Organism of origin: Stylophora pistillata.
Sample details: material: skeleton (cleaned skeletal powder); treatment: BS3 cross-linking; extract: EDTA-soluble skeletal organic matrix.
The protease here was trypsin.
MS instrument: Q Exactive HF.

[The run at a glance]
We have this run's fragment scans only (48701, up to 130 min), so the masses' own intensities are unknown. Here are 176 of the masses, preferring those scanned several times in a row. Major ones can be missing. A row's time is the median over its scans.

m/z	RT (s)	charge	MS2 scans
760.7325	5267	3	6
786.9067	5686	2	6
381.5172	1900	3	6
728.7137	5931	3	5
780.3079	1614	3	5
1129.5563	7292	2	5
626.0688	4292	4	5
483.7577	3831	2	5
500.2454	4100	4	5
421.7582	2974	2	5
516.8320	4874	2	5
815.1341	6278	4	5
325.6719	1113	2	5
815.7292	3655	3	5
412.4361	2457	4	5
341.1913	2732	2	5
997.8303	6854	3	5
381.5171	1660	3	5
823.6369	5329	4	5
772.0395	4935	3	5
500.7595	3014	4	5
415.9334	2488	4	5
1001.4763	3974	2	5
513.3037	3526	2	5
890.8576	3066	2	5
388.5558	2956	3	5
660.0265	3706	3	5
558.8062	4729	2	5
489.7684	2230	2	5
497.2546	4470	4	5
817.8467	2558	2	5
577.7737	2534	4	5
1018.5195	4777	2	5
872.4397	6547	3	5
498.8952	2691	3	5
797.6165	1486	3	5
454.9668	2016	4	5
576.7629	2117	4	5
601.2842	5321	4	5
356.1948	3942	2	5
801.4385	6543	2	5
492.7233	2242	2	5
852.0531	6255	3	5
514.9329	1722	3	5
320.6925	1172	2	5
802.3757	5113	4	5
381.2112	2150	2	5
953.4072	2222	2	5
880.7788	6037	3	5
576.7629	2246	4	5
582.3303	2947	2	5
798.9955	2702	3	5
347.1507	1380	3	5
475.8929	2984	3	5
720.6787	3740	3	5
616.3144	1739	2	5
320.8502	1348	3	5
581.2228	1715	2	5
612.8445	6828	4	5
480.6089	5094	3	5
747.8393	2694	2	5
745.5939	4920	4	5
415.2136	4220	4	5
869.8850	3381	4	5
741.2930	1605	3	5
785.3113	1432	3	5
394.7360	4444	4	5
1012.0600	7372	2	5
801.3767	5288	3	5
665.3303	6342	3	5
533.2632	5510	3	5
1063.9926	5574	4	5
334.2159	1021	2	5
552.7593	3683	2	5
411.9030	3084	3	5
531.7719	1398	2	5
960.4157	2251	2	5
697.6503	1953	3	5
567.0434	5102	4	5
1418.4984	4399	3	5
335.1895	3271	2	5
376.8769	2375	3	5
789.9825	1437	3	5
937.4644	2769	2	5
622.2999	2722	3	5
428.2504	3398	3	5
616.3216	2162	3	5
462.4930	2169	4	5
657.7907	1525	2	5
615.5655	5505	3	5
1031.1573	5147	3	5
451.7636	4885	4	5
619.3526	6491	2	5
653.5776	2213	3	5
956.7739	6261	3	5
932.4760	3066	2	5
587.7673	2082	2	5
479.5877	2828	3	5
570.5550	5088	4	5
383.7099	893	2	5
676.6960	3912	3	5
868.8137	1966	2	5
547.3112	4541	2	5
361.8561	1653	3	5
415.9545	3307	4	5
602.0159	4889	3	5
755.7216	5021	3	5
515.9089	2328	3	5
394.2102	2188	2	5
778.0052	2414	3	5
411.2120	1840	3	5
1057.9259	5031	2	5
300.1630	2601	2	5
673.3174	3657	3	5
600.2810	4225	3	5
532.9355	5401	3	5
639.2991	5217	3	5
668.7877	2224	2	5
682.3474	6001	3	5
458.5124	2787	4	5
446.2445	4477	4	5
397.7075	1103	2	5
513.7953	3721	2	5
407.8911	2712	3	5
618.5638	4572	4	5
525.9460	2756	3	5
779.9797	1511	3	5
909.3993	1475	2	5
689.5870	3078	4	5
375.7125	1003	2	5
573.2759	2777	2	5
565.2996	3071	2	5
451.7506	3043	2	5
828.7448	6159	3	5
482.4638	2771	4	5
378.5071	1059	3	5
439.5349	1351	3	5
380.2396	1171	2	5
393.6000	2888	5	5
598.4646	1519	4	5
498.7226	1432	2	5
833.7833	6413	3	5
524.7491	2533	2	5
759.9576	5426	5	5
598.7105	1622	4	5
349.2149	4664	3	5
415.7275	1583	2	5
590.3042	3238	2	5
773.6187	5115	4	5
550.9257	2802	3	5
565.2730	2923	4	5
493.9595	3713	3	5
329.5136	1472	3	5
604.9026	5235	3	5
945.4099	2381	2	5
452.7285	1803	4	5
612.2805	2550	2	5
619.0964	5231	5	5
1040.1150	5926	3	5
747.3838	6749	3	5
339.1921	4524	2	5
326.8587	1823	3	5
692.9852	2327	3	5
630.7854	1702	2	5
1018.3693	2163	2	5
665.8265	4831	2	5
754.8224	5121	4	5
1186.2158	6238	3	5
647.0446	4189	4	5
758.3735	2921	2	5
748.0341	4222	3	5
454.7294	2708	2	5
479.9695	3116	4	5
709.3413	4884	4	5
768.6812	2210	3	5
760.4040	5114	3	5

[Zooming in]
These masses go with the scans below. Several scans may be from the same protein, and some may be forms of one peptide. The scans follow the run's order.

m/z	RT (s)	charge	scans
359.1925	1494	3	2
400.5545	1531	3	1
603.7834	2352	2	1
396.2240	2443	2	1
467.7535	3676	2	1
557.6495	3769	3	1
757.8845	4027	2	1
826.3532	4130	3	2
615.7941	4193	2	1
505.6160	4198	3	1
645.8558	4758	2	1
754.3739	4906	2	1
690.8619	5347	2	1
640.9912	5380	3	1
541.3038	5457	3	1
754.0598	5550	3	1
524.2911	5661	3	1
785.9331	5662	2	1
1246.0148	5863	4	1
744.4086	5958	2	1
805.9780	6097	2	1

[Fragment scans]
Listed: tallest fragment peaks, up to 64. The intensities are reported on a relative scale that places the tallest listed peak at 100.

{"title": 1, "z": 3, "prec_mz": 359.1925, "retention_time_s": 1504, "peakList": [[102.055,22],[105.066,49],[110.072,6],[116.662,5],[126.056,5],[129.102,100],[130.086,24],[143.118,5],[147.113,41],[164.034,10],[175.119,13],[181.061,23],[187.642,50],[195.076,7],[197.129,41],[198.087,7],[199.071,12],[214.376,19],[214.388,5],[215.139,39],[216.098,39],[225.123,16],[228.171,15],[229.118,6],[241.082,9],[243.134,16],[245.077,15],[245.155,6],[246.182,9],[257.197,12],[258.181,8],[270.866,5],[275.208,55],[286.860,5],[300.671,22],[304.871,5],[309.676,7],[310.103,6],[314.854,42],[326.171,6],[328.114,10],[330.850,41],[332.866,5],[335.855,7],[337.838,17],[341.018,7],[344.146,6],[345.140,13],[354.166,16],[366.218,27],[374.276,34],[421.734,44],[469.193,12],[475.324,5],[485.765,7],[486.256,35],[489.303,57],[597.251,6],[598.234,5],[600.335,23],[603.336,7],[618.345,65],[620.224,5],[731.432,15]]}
Possible peptides: {"QDTLEDVKK": 0.99}
Explained peaks:
102.06  imm. E
129.10  y1-H2O
130.09  y1-NH3
147.11  y1
187.64  y3^2
216.10  a2
245.16  y4^2
257.20  y2-H2O
258.18  y2-NH3
275.21  y2
300.67  y5-H2O^2
309.68  y5^2
328.11  b3-NH3
344.15  internal-EDV
345.14  b3
366.22  y6^2
374.28  y3
489.30  y4
600.34  y5-H2O
618.35  y5
731.43  y6

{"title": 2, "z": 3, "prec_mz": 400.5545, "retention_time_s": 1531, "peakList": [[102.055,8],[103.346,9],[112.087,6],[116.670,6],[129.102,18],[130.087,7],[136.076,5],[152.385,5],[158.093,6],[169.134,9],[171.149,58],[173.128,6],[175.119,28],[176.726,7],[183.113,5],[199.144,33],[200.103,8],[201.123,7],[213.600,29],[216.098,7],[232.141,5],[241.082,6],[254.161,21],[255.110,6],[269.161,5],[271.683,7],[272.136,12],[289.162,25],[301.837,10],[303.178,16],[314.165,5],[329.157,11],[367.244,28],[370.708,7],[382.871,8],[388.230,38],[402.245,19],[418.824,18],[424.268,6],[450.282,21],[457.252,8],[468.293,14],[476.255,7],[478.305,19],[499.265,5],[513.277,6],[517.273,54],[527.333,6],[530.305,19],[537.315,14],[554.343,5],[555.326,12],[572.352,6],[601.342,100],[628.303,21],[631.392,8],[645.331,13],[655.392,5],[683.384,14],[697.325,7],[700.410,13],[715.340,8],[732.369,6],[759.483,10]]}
Possible peptides: {"RPLTSQEVNR": 0.99}
Explained peaks:
102.06  imm. E
112.09  imm. R-NH3
158.09  y1-NH3
175.12  y1
254.16  b2
269.16  b5-H2O^2
272.14  y2-NH3
289.16  y2
314.17  y5-H2O^2
367.24  b3
388.23  y3
450.28  b4-H2O
468.29  b4
499.27  y4-H2O
513.28  b9^2
517.27  y4
527.33  a5
537.32  b5-H2O
555.33  b5
628.30  y5-NH3
645.33  y5
655.39  a6
683.38  b6
715.34  y6-NH3
732.37  y6

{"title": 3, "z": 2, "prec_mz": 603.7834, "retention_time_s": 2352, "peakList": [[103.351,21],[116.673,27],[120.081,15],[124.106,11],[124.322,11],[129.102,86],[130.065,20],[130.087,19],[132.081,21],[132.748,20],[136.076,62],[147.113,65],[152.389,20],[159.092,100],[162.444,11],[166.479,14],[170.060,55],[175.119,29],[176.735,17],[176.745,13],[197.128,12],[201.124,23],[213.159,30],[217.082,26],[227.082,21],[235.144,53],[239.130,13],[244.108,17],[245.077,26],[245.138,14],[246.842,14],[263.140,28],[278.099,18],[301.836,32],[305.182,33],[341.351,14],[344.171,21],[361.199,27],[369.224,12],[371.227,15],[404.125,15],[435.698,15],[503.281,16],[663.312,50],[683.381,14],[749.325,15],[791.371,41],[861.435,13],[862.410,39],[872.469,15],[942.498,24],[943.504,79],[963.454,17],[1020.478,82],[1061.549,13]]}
Possible peptides: {"WGTAQC(cam)DQIK": 0.99}
Explained peaks:
129.10  y1-H2O
130.09  y1-NH3
147.11  y1
159.09  imm. W
244.11  b2
371.23  y3-NH3
404.13  internal-QC(cam)D
503.28  y4
663.31  y5
791.37  y6
862.41  y7
963.45  y8
1020.48  y9

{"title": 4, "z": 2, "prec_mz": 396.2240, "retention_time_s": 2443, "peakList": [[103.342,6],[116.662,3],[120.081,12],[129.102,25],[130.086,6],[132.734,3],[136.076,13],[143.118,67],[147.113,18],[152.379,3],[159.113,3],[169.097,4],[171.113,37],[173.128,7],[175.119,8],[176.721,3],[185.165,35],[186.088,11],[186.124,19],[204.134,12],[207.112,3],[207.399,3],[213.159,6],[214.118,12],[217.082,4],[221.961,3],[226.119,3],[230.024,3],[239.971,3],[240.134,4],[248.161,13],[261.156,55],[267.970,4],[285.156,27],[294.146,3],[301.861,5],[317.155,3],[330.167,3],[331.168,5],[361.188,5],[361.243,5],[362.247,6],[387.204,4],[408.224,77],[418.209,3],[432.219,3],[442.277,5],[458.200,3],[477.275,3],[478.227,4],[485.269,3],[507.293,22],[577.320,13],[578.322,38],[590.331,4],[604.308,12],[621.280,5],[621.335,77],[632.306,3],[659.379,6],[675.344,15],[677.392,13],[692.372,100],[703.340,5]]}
Possible peptides: {"VANVFGGK": 0.99}
Explained peaks:
120.08  imm. F
129.10  y1-H2O
130.09  y1-NH3
143.12  a2
147.11  y1
171.11  b2
186.09  internal-AN
186.12  y2-H2O
204.13  y2
214.12  internal-NV
261.16  y3
285.16  b3
361.19  internal-NVF
408.22  y4
418.21  internal-NVFG
507.29  y5
604.31  y6-NH3
621.34  y6
675.34  y7-NH3
692.37  y7

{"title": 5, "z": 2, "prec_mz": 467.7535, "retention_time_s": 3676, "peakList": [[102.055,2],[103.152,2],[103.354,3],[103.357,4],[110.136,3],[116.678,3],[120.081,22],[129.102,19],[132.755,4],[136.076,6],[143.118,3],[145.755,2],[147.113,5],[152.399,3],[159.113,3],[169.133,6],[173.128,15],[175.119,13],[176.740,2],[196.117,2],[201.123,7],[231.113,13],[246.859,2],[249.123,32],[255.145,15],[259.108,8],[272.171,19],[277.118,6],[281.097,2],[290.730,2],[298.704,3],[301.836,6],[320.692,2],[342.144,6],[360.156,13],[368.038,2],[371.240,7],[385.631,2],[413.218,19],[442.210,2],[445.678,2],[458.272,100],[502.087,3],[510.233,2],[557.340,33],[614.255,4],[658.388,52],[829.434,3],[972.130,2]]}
Possible peptides: {"EFTVSVPR": 0.99}
Explained peaks:
102.06  a1
120.08  imm. F
173.13  internal-TV-CO
175.12  y1
201.12  internal-TV
249.12  a2
255.15  y2-NH3
259.11  b2-H2O
272.17  y2
277.12  b2
320.69  y6-H2O^2
360.16  b3-H2O
371.24  y3
458.27  y4
557.34  y5
658.39  y6

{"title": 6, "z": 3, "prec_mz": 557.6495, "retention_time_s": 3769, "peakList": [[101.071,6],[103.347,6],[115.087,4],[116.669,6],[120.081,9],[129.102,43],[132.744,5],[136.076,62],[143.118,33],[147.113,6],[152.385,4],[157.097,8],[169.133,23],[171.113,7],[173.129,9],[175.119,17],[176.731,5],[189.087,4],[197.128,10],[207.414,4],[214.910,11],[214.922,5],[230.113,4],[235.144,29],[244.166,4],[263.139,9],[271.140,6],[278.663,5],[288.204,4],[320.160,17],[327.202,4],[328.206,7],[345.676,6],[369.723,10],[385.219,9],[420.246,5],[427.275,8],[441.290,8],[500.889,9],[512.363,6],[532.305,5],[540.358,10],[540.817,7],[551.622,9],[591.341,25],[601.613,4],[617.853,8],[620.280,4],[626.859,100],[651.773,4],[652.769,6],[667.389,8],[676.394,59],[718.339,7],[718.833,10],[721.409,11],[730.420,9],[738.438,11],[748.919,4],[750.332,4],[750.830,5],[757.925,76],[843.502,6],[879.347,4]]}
Possible peptides: {"GVYVATQLTPGPVGRR": 0.99}
Explained peaks:
101.07  imm. Q
129.10  a2
136.08  imm. Y
143.12  internal-VA-CO
157.10  b2
169.13  internal-PV-CO
171.11  internal-VA
175.12  y1
197.13  internal-PV
230.11  internal-TQ
235.14  internal-VY-CO
263.14  internal-VY
320.16  b3
369.72  y7^2
420.25  y8^2
532.31  y10-NH3^2
540.82  y10^2
591.34  y11^2
617.85  y12-H2O^2
626.86  y12^2
667.39  y13-H2O^2
676.39  y13^2
721.41  y7-NH3
738.44  y7
748.92  b15^2
757.93  y14^2

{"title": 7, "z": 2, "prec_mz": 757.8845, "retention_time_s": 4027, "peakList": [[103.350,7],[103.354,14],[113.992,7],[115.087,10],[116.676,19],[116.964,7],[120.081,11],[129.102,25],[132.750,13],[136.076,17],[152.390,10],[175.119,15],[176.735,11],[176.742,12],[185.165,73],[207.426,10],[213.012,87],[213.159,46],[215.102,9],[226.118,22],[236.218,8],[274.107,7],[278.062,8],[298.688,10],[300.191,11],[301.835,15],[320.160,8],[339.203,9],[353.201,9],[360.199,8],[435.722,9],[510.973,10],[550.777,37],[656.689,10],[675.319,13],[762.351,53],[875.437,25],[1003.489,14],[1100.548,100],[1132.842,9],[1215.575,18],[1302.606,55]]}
Possible peptides: {"IVSDPQLSWENAR": 0.99}
Explained peaks:
175.12  y1
185.17  a2
213.16  b2
226.12  internal-PQ
300.19  b3
339.20  internal-PQL
360.20  y3
550.78  y9^2
675.32  y5
762.35  y6
875.44  y7
1003.49  y8
1100.55  y9
1215.58  y10
1302.61  y11

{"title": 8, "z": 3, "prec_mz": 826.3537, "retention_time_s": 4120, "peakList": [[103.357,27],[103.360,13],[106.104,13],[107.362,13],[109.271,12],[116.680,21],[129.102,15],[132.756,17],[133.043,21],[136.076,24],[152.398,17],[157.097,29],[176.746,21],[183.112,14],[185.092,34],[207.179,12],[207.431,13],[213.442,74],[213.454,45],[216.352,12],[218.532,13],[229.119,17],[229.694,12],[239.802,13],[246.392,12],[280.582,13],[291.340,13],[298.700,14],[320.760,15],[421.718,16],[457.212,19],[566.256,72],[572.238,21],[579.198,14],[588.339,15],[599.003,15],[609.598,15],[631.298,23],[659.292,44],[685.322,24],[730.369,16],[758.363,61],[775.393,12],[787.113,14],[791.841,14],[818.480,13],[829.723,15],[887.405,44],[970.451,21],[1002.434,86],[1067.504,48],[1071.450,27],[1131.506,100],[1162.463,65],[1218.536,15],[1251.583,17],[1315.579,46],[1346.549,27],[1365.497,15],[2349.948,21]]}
Possible peptides: {"NRDC(cam)IVEDC(cam)PSPGEYIDYM(ox)K": 0.99}
Explained peaks:
129.10  y1-H2O
133.04  imm. C(cam)
136.08  imm. Y
157.10  internal-PS-CO
185.09  internal-PS
229.12  internal-VE
457.21  y3
566.26  y9^2
572.24  y4
631.30  a5
659.29  b5
685.32  y5
730.37  a6
758.36  b6
887.41  b7
970.45  y8-CH4SO
1002.43  b8
1067.50  y9-CH4SO
1131.51  y9
1162.46  b9
1218.54  y10
1251.58  y11-CH4SO
1315.58  y11
1346.55  b11

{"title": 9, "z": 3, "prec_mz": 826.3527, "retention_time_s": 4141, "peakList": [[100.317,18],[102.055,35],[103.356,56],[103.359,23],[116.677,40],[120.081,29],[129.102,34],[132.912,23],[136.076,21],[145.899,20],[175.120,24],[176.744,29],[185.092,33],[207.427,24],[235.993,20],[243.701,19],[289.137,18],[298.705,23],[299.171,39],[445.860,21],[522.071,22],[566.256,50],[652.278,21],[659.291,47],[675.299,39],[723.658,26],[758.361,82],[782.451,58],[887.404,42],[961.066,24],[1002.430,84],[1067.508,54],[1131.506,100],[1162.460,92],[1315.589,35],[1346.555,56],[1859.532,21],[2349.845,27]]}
The same precursor as scan 8 and at about the same time. Recurring here: that scan's b6, b7, b8, b9, b11, y9, y9^2 and y11.
Possible peptides: {"NRDC(cam)IVEDC(cam)PSPGEYIDYM(ox)K": 0.90}
Explained peaks:
102.06  imm. E
129.10  y1-H2O
136.08  imm. Y
185.09  internal-PS
566.26  y9^2
659.29  b5
675.30  internal-PGEYID
758.36  b6
887.40  b7
1002.43  b8
1067.51  y9-CH4SO
1131.51  y9
1162.46  b9
1315.59  y11
1346.56  b11

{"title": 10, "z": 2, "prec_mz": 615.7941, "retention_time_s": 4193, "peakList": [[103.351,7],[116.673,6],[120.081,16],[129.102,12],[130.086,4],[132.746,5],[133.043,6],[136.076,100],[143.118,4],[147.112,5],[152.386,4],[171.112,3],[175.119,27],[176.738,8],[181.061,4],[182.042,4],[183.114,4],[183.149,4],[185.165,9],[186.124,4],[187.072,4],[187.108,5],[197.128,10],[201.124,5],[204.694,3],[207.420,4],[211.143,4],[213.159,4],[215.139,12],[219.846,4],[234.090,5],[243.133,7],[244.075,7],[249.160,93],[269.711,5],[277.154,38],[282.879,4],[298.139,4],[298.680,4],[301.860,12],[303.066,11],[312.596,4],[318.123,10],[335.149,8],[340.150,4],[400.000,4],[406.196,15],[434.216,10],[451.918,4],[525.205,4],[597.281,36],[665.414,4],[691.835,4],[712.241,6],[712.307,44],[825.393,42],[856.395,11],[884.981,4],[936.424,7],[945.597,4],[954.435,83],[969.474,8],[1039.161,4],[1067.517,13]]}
Possible peptides: {"YLEIDYVC(cam)R": 0.99}
Explained peaks:
133.04  imm. C(cam)
136.08  imm. Y
175.12  y1
215.14  internal-LE-CO
243.13  internal-LE
249.16  a2
277.15  b2
318.12  y2-NH3
335.15  y2
406.20  b3
434.22  y3
597.28  y4
712.31  y5
825.39  y6
936.42  y7-H2O
954.44  y7
1067.52  y8

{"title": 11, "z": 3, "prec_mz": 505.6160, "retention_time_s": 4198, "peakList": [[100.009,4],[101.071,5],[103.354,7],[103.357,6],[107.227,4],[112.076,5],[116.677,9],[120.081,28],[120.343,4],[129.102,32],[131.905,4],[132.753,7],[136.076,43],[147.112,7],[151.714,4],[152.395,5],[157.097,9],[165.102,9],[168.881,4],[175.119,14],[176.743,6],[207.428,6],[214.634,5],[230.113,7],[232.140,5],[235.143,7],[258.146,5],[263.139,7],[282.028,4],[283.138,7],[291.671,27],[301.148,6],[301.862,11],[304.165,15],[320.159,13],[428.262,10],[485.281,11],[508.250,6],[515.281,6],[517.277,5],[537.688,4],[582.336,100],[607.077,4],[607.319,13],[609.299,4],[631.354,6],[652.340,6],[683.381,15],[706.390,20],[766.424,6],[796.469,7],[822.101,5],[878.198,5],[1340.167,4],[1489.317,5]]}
Against scan 6, this peptide measures about 156.10 Da lighter. The peaks in common include scan 6's b2, b3 and y1. Moved by the same mass, divided by the ion's charge: scan 6's y7 to 582.34 (y6 here), y7^2 to 291.67 (y6^2 here).
Possible peptides: {"GVYVATQLTPGPVGR": 0.99}
Explained peaks:
101.07  imm. Q
129.10  a2
136.08  imm. Y
157.10  b2
175.12  y1
214.63  y4^2
230.11  internal-TQ
232.14  y2
235.14  internal-VY-CO
263.14  internal-VY
283.14  internal-ATQ-H2O
291.67  y6^2
301.15  internal-ATQ
320.16  b3
428.26  y4
485.28  y5
582.34  y6
683.38  y7
796.47  y8

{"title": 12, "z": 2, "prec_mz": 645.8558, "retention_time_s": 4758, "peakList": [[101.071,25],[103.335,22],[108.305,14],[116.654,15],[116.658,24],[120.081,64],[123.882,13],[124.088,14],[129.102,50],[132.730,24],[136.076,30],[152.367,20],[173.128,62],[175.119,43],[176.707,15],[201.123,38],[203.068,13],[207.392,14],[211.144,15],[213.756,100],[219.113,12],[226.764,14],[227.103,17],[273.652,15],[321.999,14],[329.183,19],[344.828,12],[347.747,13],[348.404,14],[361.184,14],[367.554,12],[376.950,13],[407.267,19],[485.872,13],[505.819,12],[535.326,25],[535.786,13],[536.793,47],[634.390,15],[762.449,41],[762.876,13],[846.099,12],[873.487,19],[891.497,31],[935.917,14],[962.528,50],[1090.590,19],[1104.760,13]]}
Possible peptides: {"SLQAEGAVQFLK": 0.98}
Explained peaks:
101.07  imm. Q
120.08  imm. F
129.10  y1-H2O
173.13  a2
201.12  b2
329.18  b3
407.27  y3
535.33  y4
536.79  y10-H2O^2
634.39  y5
762.45  y7
873.49  y8-H2O
891.50  y8
962.53  y9
1090.59  y10

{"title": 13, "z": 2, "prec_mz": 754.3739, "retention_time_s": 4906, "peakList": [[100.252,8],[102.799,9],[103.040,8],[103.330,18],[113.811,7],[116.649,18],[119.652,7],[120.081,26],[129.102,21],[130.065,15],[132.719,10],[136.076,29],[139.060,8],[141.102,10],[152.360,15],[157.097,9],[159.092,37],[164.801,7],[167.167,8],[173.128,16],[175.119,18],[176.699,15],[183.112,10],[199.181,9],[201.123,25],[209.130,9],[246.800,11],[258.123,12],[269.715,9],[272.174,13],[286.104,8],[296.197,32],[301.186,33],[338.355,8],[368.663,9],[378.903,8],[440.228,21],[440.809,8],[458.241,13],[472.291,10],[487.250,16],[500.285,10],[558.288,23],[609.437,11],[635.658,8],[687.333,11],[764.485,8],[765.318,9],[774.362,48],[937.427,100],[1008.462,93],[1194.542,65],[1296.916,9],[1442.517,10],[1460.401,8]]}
Possible peptides: {"ISIWAYSEAGEGPK": 0.99}
Explained peaks:
129.10  y1-H2O
136.08  imm. Y
159.09  imm. W
173.13  a2
183.11  b2-H2O
201.12  b2
258.12  internal-WA
296.20  b3-H2O
301.19  y3
458.24  internal-SIWA
472.29  a4
487.25  y5
500.29  b4
558.29  y6
687.33  y7
774.36  y8
937.43  y9
1008.46  y10
1194.54  y11

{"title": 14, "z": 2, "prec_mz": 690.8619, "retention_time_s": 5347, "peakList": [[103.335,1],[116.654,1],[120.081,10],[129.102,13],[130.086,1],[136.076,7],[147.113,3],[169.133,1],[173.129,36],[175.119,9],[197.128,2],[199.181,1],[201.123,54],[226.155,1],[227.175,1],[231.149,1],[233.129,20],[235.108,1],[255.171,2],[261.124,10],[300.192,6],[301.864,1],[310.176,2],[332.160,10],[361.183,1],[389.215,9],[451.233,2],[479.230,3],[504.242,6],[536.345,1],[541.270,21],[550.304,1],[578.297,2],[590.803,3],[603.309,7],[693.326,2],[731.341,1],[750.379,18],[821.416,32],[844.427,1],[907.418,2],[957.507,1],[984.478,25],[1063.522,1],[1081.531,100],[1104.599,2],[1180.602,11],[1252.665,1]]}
Possible peptides: {"TVVPYAFVDVDR": 0.99}
Explained peaks:
120.08  imm. F
136.08  imm. Y
169.13  internal-VP-CO
173.13  a2
175.12  y1
197.13  internal-VP
201.12  b2
233.13  internal-PY-CO
235.11  internal-YA
261.12  internal-PY
300.19  b3
332.16  internal-PYA
389.22  y3
479.23  internal-PYAF
504.24  y4
541.27  y9^2
578.30  internal-PYAFV
590.80  y10^2
603.31  y5
693.33  internal-PYAFVD
750.38  y6
821.42  y7
984.48  y8
1063.52  y9-H2O
1081.53  y9
1180.60  y10

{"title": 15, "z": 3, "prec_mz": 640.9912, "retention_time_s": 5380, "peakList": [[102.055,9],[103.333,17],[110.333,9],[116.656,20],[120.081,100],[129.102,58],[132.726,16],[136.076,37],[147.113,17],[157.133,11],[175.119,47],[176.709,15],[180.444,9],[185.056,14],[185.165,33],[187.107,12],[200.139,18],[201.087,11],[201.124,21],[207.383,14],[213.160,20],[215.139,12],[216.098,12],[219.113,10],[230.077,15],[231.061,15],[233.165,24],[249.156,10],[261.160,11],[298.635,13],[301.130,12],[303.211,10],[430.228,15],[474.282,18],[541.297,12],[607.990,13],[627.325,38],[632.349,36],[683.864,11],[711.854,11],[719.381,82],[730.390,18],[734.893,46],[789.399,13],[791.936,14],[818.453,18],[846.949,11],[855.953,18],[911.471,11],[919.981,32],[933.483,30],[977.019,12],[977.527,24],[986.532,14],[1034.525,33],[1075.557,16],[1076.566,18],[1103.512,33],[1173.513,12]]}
Possible peptides: {"VLYHNPYTDVSSAWLR": 0.99}
Explained peaks:
136.08  imm. Y
175.12  y1
185.17  a2
213.16  b2
474.28  y3
627.33  b5
632.35  y5
719.38  y6
818.45  y7
933.48  y8
1034.53  y9
1103.51  b9

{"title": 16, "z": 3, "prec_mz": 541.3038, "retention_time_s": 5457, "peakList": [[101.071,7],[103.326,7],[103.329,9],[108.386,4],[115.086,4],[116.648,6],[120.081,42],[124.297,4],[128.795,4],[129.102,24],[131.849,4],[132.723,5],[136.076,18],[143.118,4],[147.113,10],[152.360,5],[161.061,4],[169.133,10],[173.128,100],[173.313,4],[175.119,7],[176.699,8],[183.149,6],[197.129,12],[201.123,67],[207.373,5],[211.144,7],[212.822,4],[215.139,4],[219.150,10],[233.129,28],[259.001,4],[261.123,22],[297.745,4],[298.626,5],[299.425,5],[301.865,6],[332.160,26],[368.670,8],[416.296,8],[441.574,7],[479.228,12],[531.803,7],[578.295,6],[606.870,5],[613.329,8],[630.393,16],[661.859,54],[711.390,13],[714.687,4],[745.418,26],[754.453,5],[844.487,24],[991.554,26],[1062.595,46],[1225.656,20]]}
Relative to scan 14, the neutral mass is about 241.18 Da heavier. Shared peaks include scan 14's b2. Shifted by that mass: scan 14's y1 to 416.30 (y3 here), y3 to 630.39 (y5 here), y4 to 745.42 (y6 here), y5 to 844.49 (y7 here), y6 to 991.55 (y8 here).
Possible peptides: {"TVVPYAFVDVDRIK": 0.99}
Explained peaks:
120.08  imm. F
129.10  y1-H2O
136.08  imm. Y
147.11  y1
169.13  internal-VP-CO
173.13  a2
197.13  internal-VP
201.12  b2
233.13  internal-PY-CO
261.12  internal-PY
332.16  internal-PYA
416.30  y3
441.57  y11^3
479.23  internal-PYAF
531.80  y9^2
578.30  internal-PYAFV
613.33  y10^2
630.39  y5
661.86  y11^2
711.39  y12^2
745.42  y6
844.49  y7
991.55  y8
1062.60  y9
1225.66  y10

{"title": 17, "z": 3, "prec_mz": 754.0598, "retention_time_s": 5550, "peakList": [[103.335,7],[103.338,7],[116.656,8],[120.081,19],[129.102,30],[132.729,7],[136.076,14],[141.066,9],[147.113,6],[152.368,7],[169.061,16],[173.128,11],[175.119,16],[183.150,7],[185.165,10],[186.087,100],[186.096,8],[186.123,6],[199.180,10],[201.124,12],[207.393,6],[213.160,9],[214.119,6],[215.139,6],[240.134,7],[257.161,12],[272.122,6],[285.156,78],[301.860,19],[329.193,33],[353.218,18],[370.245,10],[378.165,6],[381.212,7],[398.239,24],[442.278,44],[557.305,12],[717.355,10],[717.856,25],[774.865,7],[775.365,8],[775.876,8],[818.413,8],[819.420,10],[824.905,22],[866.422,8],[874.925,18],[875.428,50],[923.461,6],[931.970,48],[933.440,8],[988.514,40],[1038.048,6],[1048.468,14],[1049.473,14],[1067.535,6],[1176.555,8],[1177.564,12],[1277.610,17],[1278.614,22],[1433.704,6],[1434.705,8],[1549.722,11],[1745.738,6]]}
Possible peptides: {"ANVLITVDGVTKDDNFDLPGR via the M+1 peak": 0.99}
Explained peaks:
120.08  imm. F
169.06  b2-NH3
173.13  internal-TV-CO
175.12  y1
185.17  internal-VL-CO
186.09  b2
186.12  internal-NV-CO
201.12  internal-TV
213.16  internal-VL
214.12  internal-NV
215.14  internal-IT
257.16  a3
272.12  internal-VDG
285.16  b3
329.19  y3
370.25  a4
381.21  b4-NH3
398.24  b4
442.28  y4
557.31  y5
717.36  y13^2
717.86  y13^2 iso1
774.87  y14^2
775.37  y14^2 iso1
818.41  y7
819.42  y7 iso1
866.42  y16-NH3^2
874.93  y16^2
875.43  y16^2 iso1
933.44  y8
1048.47  y9
1049.47  y9 iso1
1176.56  y10
1177.56  y10 iso1
1277.61  y11
1278.61  y11 iso1
1433.70  y13
1434.71  y13 iso1

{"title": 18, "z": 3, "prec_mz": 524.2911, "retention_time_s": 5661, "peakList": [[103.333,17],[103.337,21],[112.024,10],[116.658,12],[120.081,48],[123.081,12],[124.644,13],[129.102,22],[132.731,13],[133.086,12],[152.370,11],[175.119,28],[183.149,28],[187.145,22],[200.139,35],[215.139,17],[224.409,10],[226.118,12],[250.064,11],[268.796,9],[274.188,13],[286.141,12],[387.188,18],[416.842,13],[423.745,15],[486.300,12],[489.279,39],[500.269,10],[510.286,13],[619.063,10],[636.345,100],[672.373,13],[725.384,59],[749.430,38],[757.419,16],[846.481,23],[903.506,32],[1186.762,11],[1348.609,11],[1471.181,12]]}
Possible peptides: {"ITGLDPAGPLFTNVR": 0.98}
Explained peaks:
120.08  imm. F
175.12  y1
187.15  a2
215.14  b2
226.12  internal-PAG
274.19  y2
286.14  internal-GLD
387.19  internal-TGLD
423.75  y7^2
489.28  y4
500.27  b5
636.35  y5
672.37  internal-PLFTNV
725.38  b8
749.43  y6
846.48  y7
903.51  y8

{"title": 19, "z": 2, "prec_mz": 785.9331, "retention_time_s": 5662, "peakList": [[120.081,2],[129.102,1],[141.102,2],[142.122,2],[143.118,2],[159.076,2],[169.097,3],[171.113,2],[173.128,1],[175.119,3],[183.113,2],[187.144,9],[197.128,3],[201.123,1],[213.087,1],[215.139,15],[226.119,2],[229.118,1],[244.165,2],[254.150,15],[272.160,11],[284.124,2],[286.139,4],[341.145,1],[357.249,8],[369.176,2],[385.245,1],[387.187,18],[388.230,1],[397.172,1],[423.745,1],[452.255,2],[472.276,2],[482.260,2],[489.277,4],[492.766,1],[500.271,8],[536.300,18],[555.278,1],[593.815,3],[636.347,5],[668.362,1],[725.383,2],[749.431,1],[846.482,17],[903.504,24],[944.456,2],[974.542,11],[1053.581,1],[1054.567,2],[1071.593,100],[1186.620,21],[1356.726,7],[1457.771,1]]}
The same neutral mass as scan 18, at another charge and at about the same time. The peaks in common include that scan's b8, y1, y4, y5, y6, y7, y7^2 and y8.
Possible peptides: {"ITGLDPAGPLFTNVR": 0.99}
Explained peaks:
120.08  imm. F
141.10  internal-PA-CO
143.12  internal-GL-CO
159.08  internal-TG
169.10  internal-PA
171.11  internal-GL
175.12  y1
187.14  a2
197.13  b2-H2O
201.12  internal-LD-CO
213.09  internal-DP
215.14  b2
226.12  internal-PAG
229.12  internal-LD
244.17  a3
254.15  b3-H2O
272.16  b3
284.12  internal-DPA
286.14  internal-GLD
341.15  internal-DPAG
357.25  a4
385.25  b4
387.19  internal-TGLD
388.23  y3
423.75  y7^2
452.26  y8^2
472.28  a5
482.26  b5-H2O
489.28  y4
500.27  b5
536.30  y10^2
593.82  y11^2
636.35  y5
668.36  b7
725.38  b8
749.43  y6
846.48  y7
903.50  y8
974.54  y9
1053.58  y10-H2O
1054.57  y10-NH3
1071.59  y10
1186.62  y11
1356.73  y13
1457.77  y14

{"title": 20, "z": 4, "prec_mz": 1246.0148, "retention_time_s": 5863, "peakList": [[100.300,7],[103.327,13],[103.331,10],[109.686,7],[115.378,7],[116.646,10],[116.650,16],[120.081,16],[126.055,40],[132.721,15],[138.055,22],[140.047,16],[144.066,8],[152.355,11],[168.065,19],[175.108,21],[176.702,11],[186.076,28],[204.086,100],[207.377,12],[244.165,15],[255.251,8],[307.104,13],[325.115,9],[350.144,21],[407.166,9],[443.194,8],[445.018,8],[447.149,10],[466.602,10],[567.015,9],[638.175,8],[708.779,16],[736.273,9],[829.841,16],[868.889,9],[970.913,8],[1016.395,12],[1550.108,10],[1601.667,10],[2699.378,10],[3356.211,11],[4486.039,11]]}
Possible peptides: not identified

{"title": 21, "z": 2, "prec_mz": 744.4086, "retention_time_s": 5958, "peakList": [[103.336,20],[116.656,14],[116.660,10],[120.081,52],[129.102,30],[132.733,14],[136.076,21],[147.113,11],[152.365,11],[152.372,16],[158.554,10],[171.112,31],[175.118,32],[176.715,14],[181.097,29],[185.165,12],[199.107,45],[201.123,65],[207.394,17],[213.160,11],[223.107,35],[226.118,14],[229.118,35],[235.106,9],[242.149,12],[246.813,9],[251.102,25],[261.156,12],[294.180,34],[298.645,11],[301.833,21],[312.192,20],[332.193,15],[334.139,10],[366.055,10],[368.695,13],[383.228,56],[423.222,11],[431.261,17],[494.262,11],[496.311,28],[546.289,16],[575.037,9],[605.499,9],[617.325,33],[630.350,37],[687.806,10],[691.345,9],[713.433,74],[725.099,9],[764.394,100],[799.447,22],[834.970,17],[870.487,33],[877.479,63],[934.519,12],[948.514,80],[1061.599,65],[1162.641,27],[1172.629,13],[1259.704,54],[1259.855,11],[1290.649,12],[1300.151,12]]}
Possible peptides: {"VEPTLAIFADVANK": 0.99}
Explained peaks:
120.08  imm. F
129.10  y1-H2O
147.11  y1
171.11  internal-VA
181.10  internal-PT-H2O
199.11  internal-PT
201.12  a2
229.12  b2
261.16  y2
294.18  internal-PTL-H2O
312.19  internal-PTL
332.19  y3
334.14  internal-FAD
383.23  internal-PTLA
431.26  y4
496.31  internal-PTLAI
546.29  y5
617.33  y6
630.35  y12^2
764.39  y7
877.48  y8
948.51  y9
1061.60  y10
1162.64  y11
1259.70  y12

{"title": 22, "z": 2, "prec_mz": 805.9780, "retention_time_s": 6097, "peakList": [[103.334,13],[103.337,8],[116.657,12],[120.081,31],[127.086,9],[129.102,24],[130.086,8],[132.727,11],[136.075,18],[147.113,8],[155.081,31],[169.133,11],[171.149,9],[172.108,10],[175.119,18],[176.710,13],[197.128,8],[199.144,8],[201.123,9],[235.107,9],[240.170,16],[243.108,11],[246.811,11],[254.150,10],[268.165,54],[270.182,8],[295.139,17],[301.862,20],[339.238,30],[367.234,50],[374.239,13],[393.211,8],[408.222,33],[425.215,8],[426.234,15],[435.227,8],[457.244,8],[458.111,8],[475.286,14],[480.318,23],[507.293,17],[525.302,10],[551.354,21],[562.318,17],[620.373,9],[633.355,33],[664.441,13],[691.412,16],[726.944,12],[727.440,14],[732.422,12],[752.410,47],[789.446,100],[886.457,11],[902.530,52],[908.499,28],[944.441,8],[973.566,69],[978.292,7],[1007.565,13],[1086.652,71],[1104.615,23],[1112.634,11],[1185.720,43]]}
Possible peptides: {"SAPGLVLALGVASTNLK": 0.99}
Explained peaks:
127.09  internal-PG-CO
129.10  y1-H2O
130.09  y1-NH3
147.11  y1
155.08  internal-PG
268.17  internal-PGL
270.18  internal-GLV
295.14  b4-H2O
367.23  internal-PGLV
374.24  y3
408.22  b5-H2O
426.23  b5
475.29  y4
480.32  internal-PGLVL
507.29  b6-H2O
525.30  b6
551.35  internal-PGLVLA
562.32  y5
620.37  b7-H2O
633.36  y6
691.41  b8-H2O
726.94  y15^2
727.44  y15^2 iso1
732.42  y7
789.45  y8
902.53  y9
973.57  y10
1086.65  y11
1185.72  y12

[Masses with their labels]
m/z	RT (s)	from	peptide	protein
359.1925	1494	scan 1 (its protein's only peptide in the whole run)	QDTLEDVKK	SBNO1 (rests on one peptide)
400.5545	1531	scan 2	RPLTSQEVNR	MRC1
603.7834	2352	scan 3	WGTAQC(cam)DQIK	MRC1
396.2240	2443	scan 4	VANVFGGK	ATP6AP2
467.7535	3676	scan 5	EFTVSVPR	ATP6AP2
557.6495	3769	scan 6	GVYVATQLTPGPVGRR	SORL1
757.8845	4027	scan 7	IVSDPQLSWENAR	MRC1
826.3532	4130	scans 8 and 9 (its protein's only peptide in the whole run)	NRDC(cam)IVEDC(cam)PSPGEYIDYM(ox)K	TCNA (rests on one peptide)
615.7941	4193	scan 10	YLEIDYVC(cam)R	MRC1
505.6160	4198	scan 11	GVYVATQLTPGPVGR	SORL1
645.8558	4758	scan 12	SLQAEGAVQFLK	ATP6AP2
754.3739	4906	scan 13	ISIWAYSEAGEGPK	SORL1
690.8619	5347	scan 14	TVVPYAFVDVDR	SORL1
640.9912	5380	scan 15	VLYHNPYTDVSSAWLR	SORL1
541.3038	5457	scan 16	TVVPYAFVDVDRIK	SORL1
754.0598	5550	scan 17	ANVLITVDGVTKDDNFDLPGR via the M+1 peak	ATP6AP2
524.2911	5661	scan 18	ITGLDPAGPLFTNVR	PNLIPRP2
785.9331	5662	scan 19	ITGLDPAGPLFTNVR	PNLIPRP2
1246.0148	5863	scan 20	unlabelled	-
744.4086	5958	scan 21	VEPTLAIFADVANK	SORL1
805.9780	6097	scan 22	SAPGLVLALGVASTNLK	SORL1

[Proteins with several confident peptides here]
- Scans 2, 3, 7 and 10: 4 peptides of Macrophage mannose receptor 1 (MRC1, A0A2B4SKM2). These scans cover residues 984-993, 1227-1235, 1703-1715 and 1803-1812 of its 2213 residues.
- Scans 4, 5, 12 and 17: 4 peptides of Renin receptor (ATP6AP2, A0A2B4RYV7). These scans cover residues 113-133, 166-173, 250-257 and 320-331 of its 447 residues.
- Scans 6, 11, 13, 14, 15, 16, 21 and 22: 8 peptides of Sortilin-related receptor (SORL1, A0A2B4RNG0). These scans cover residues 525-538, 744-773, 777-792, 853-869 and 1551-1564 of its 1988 residues.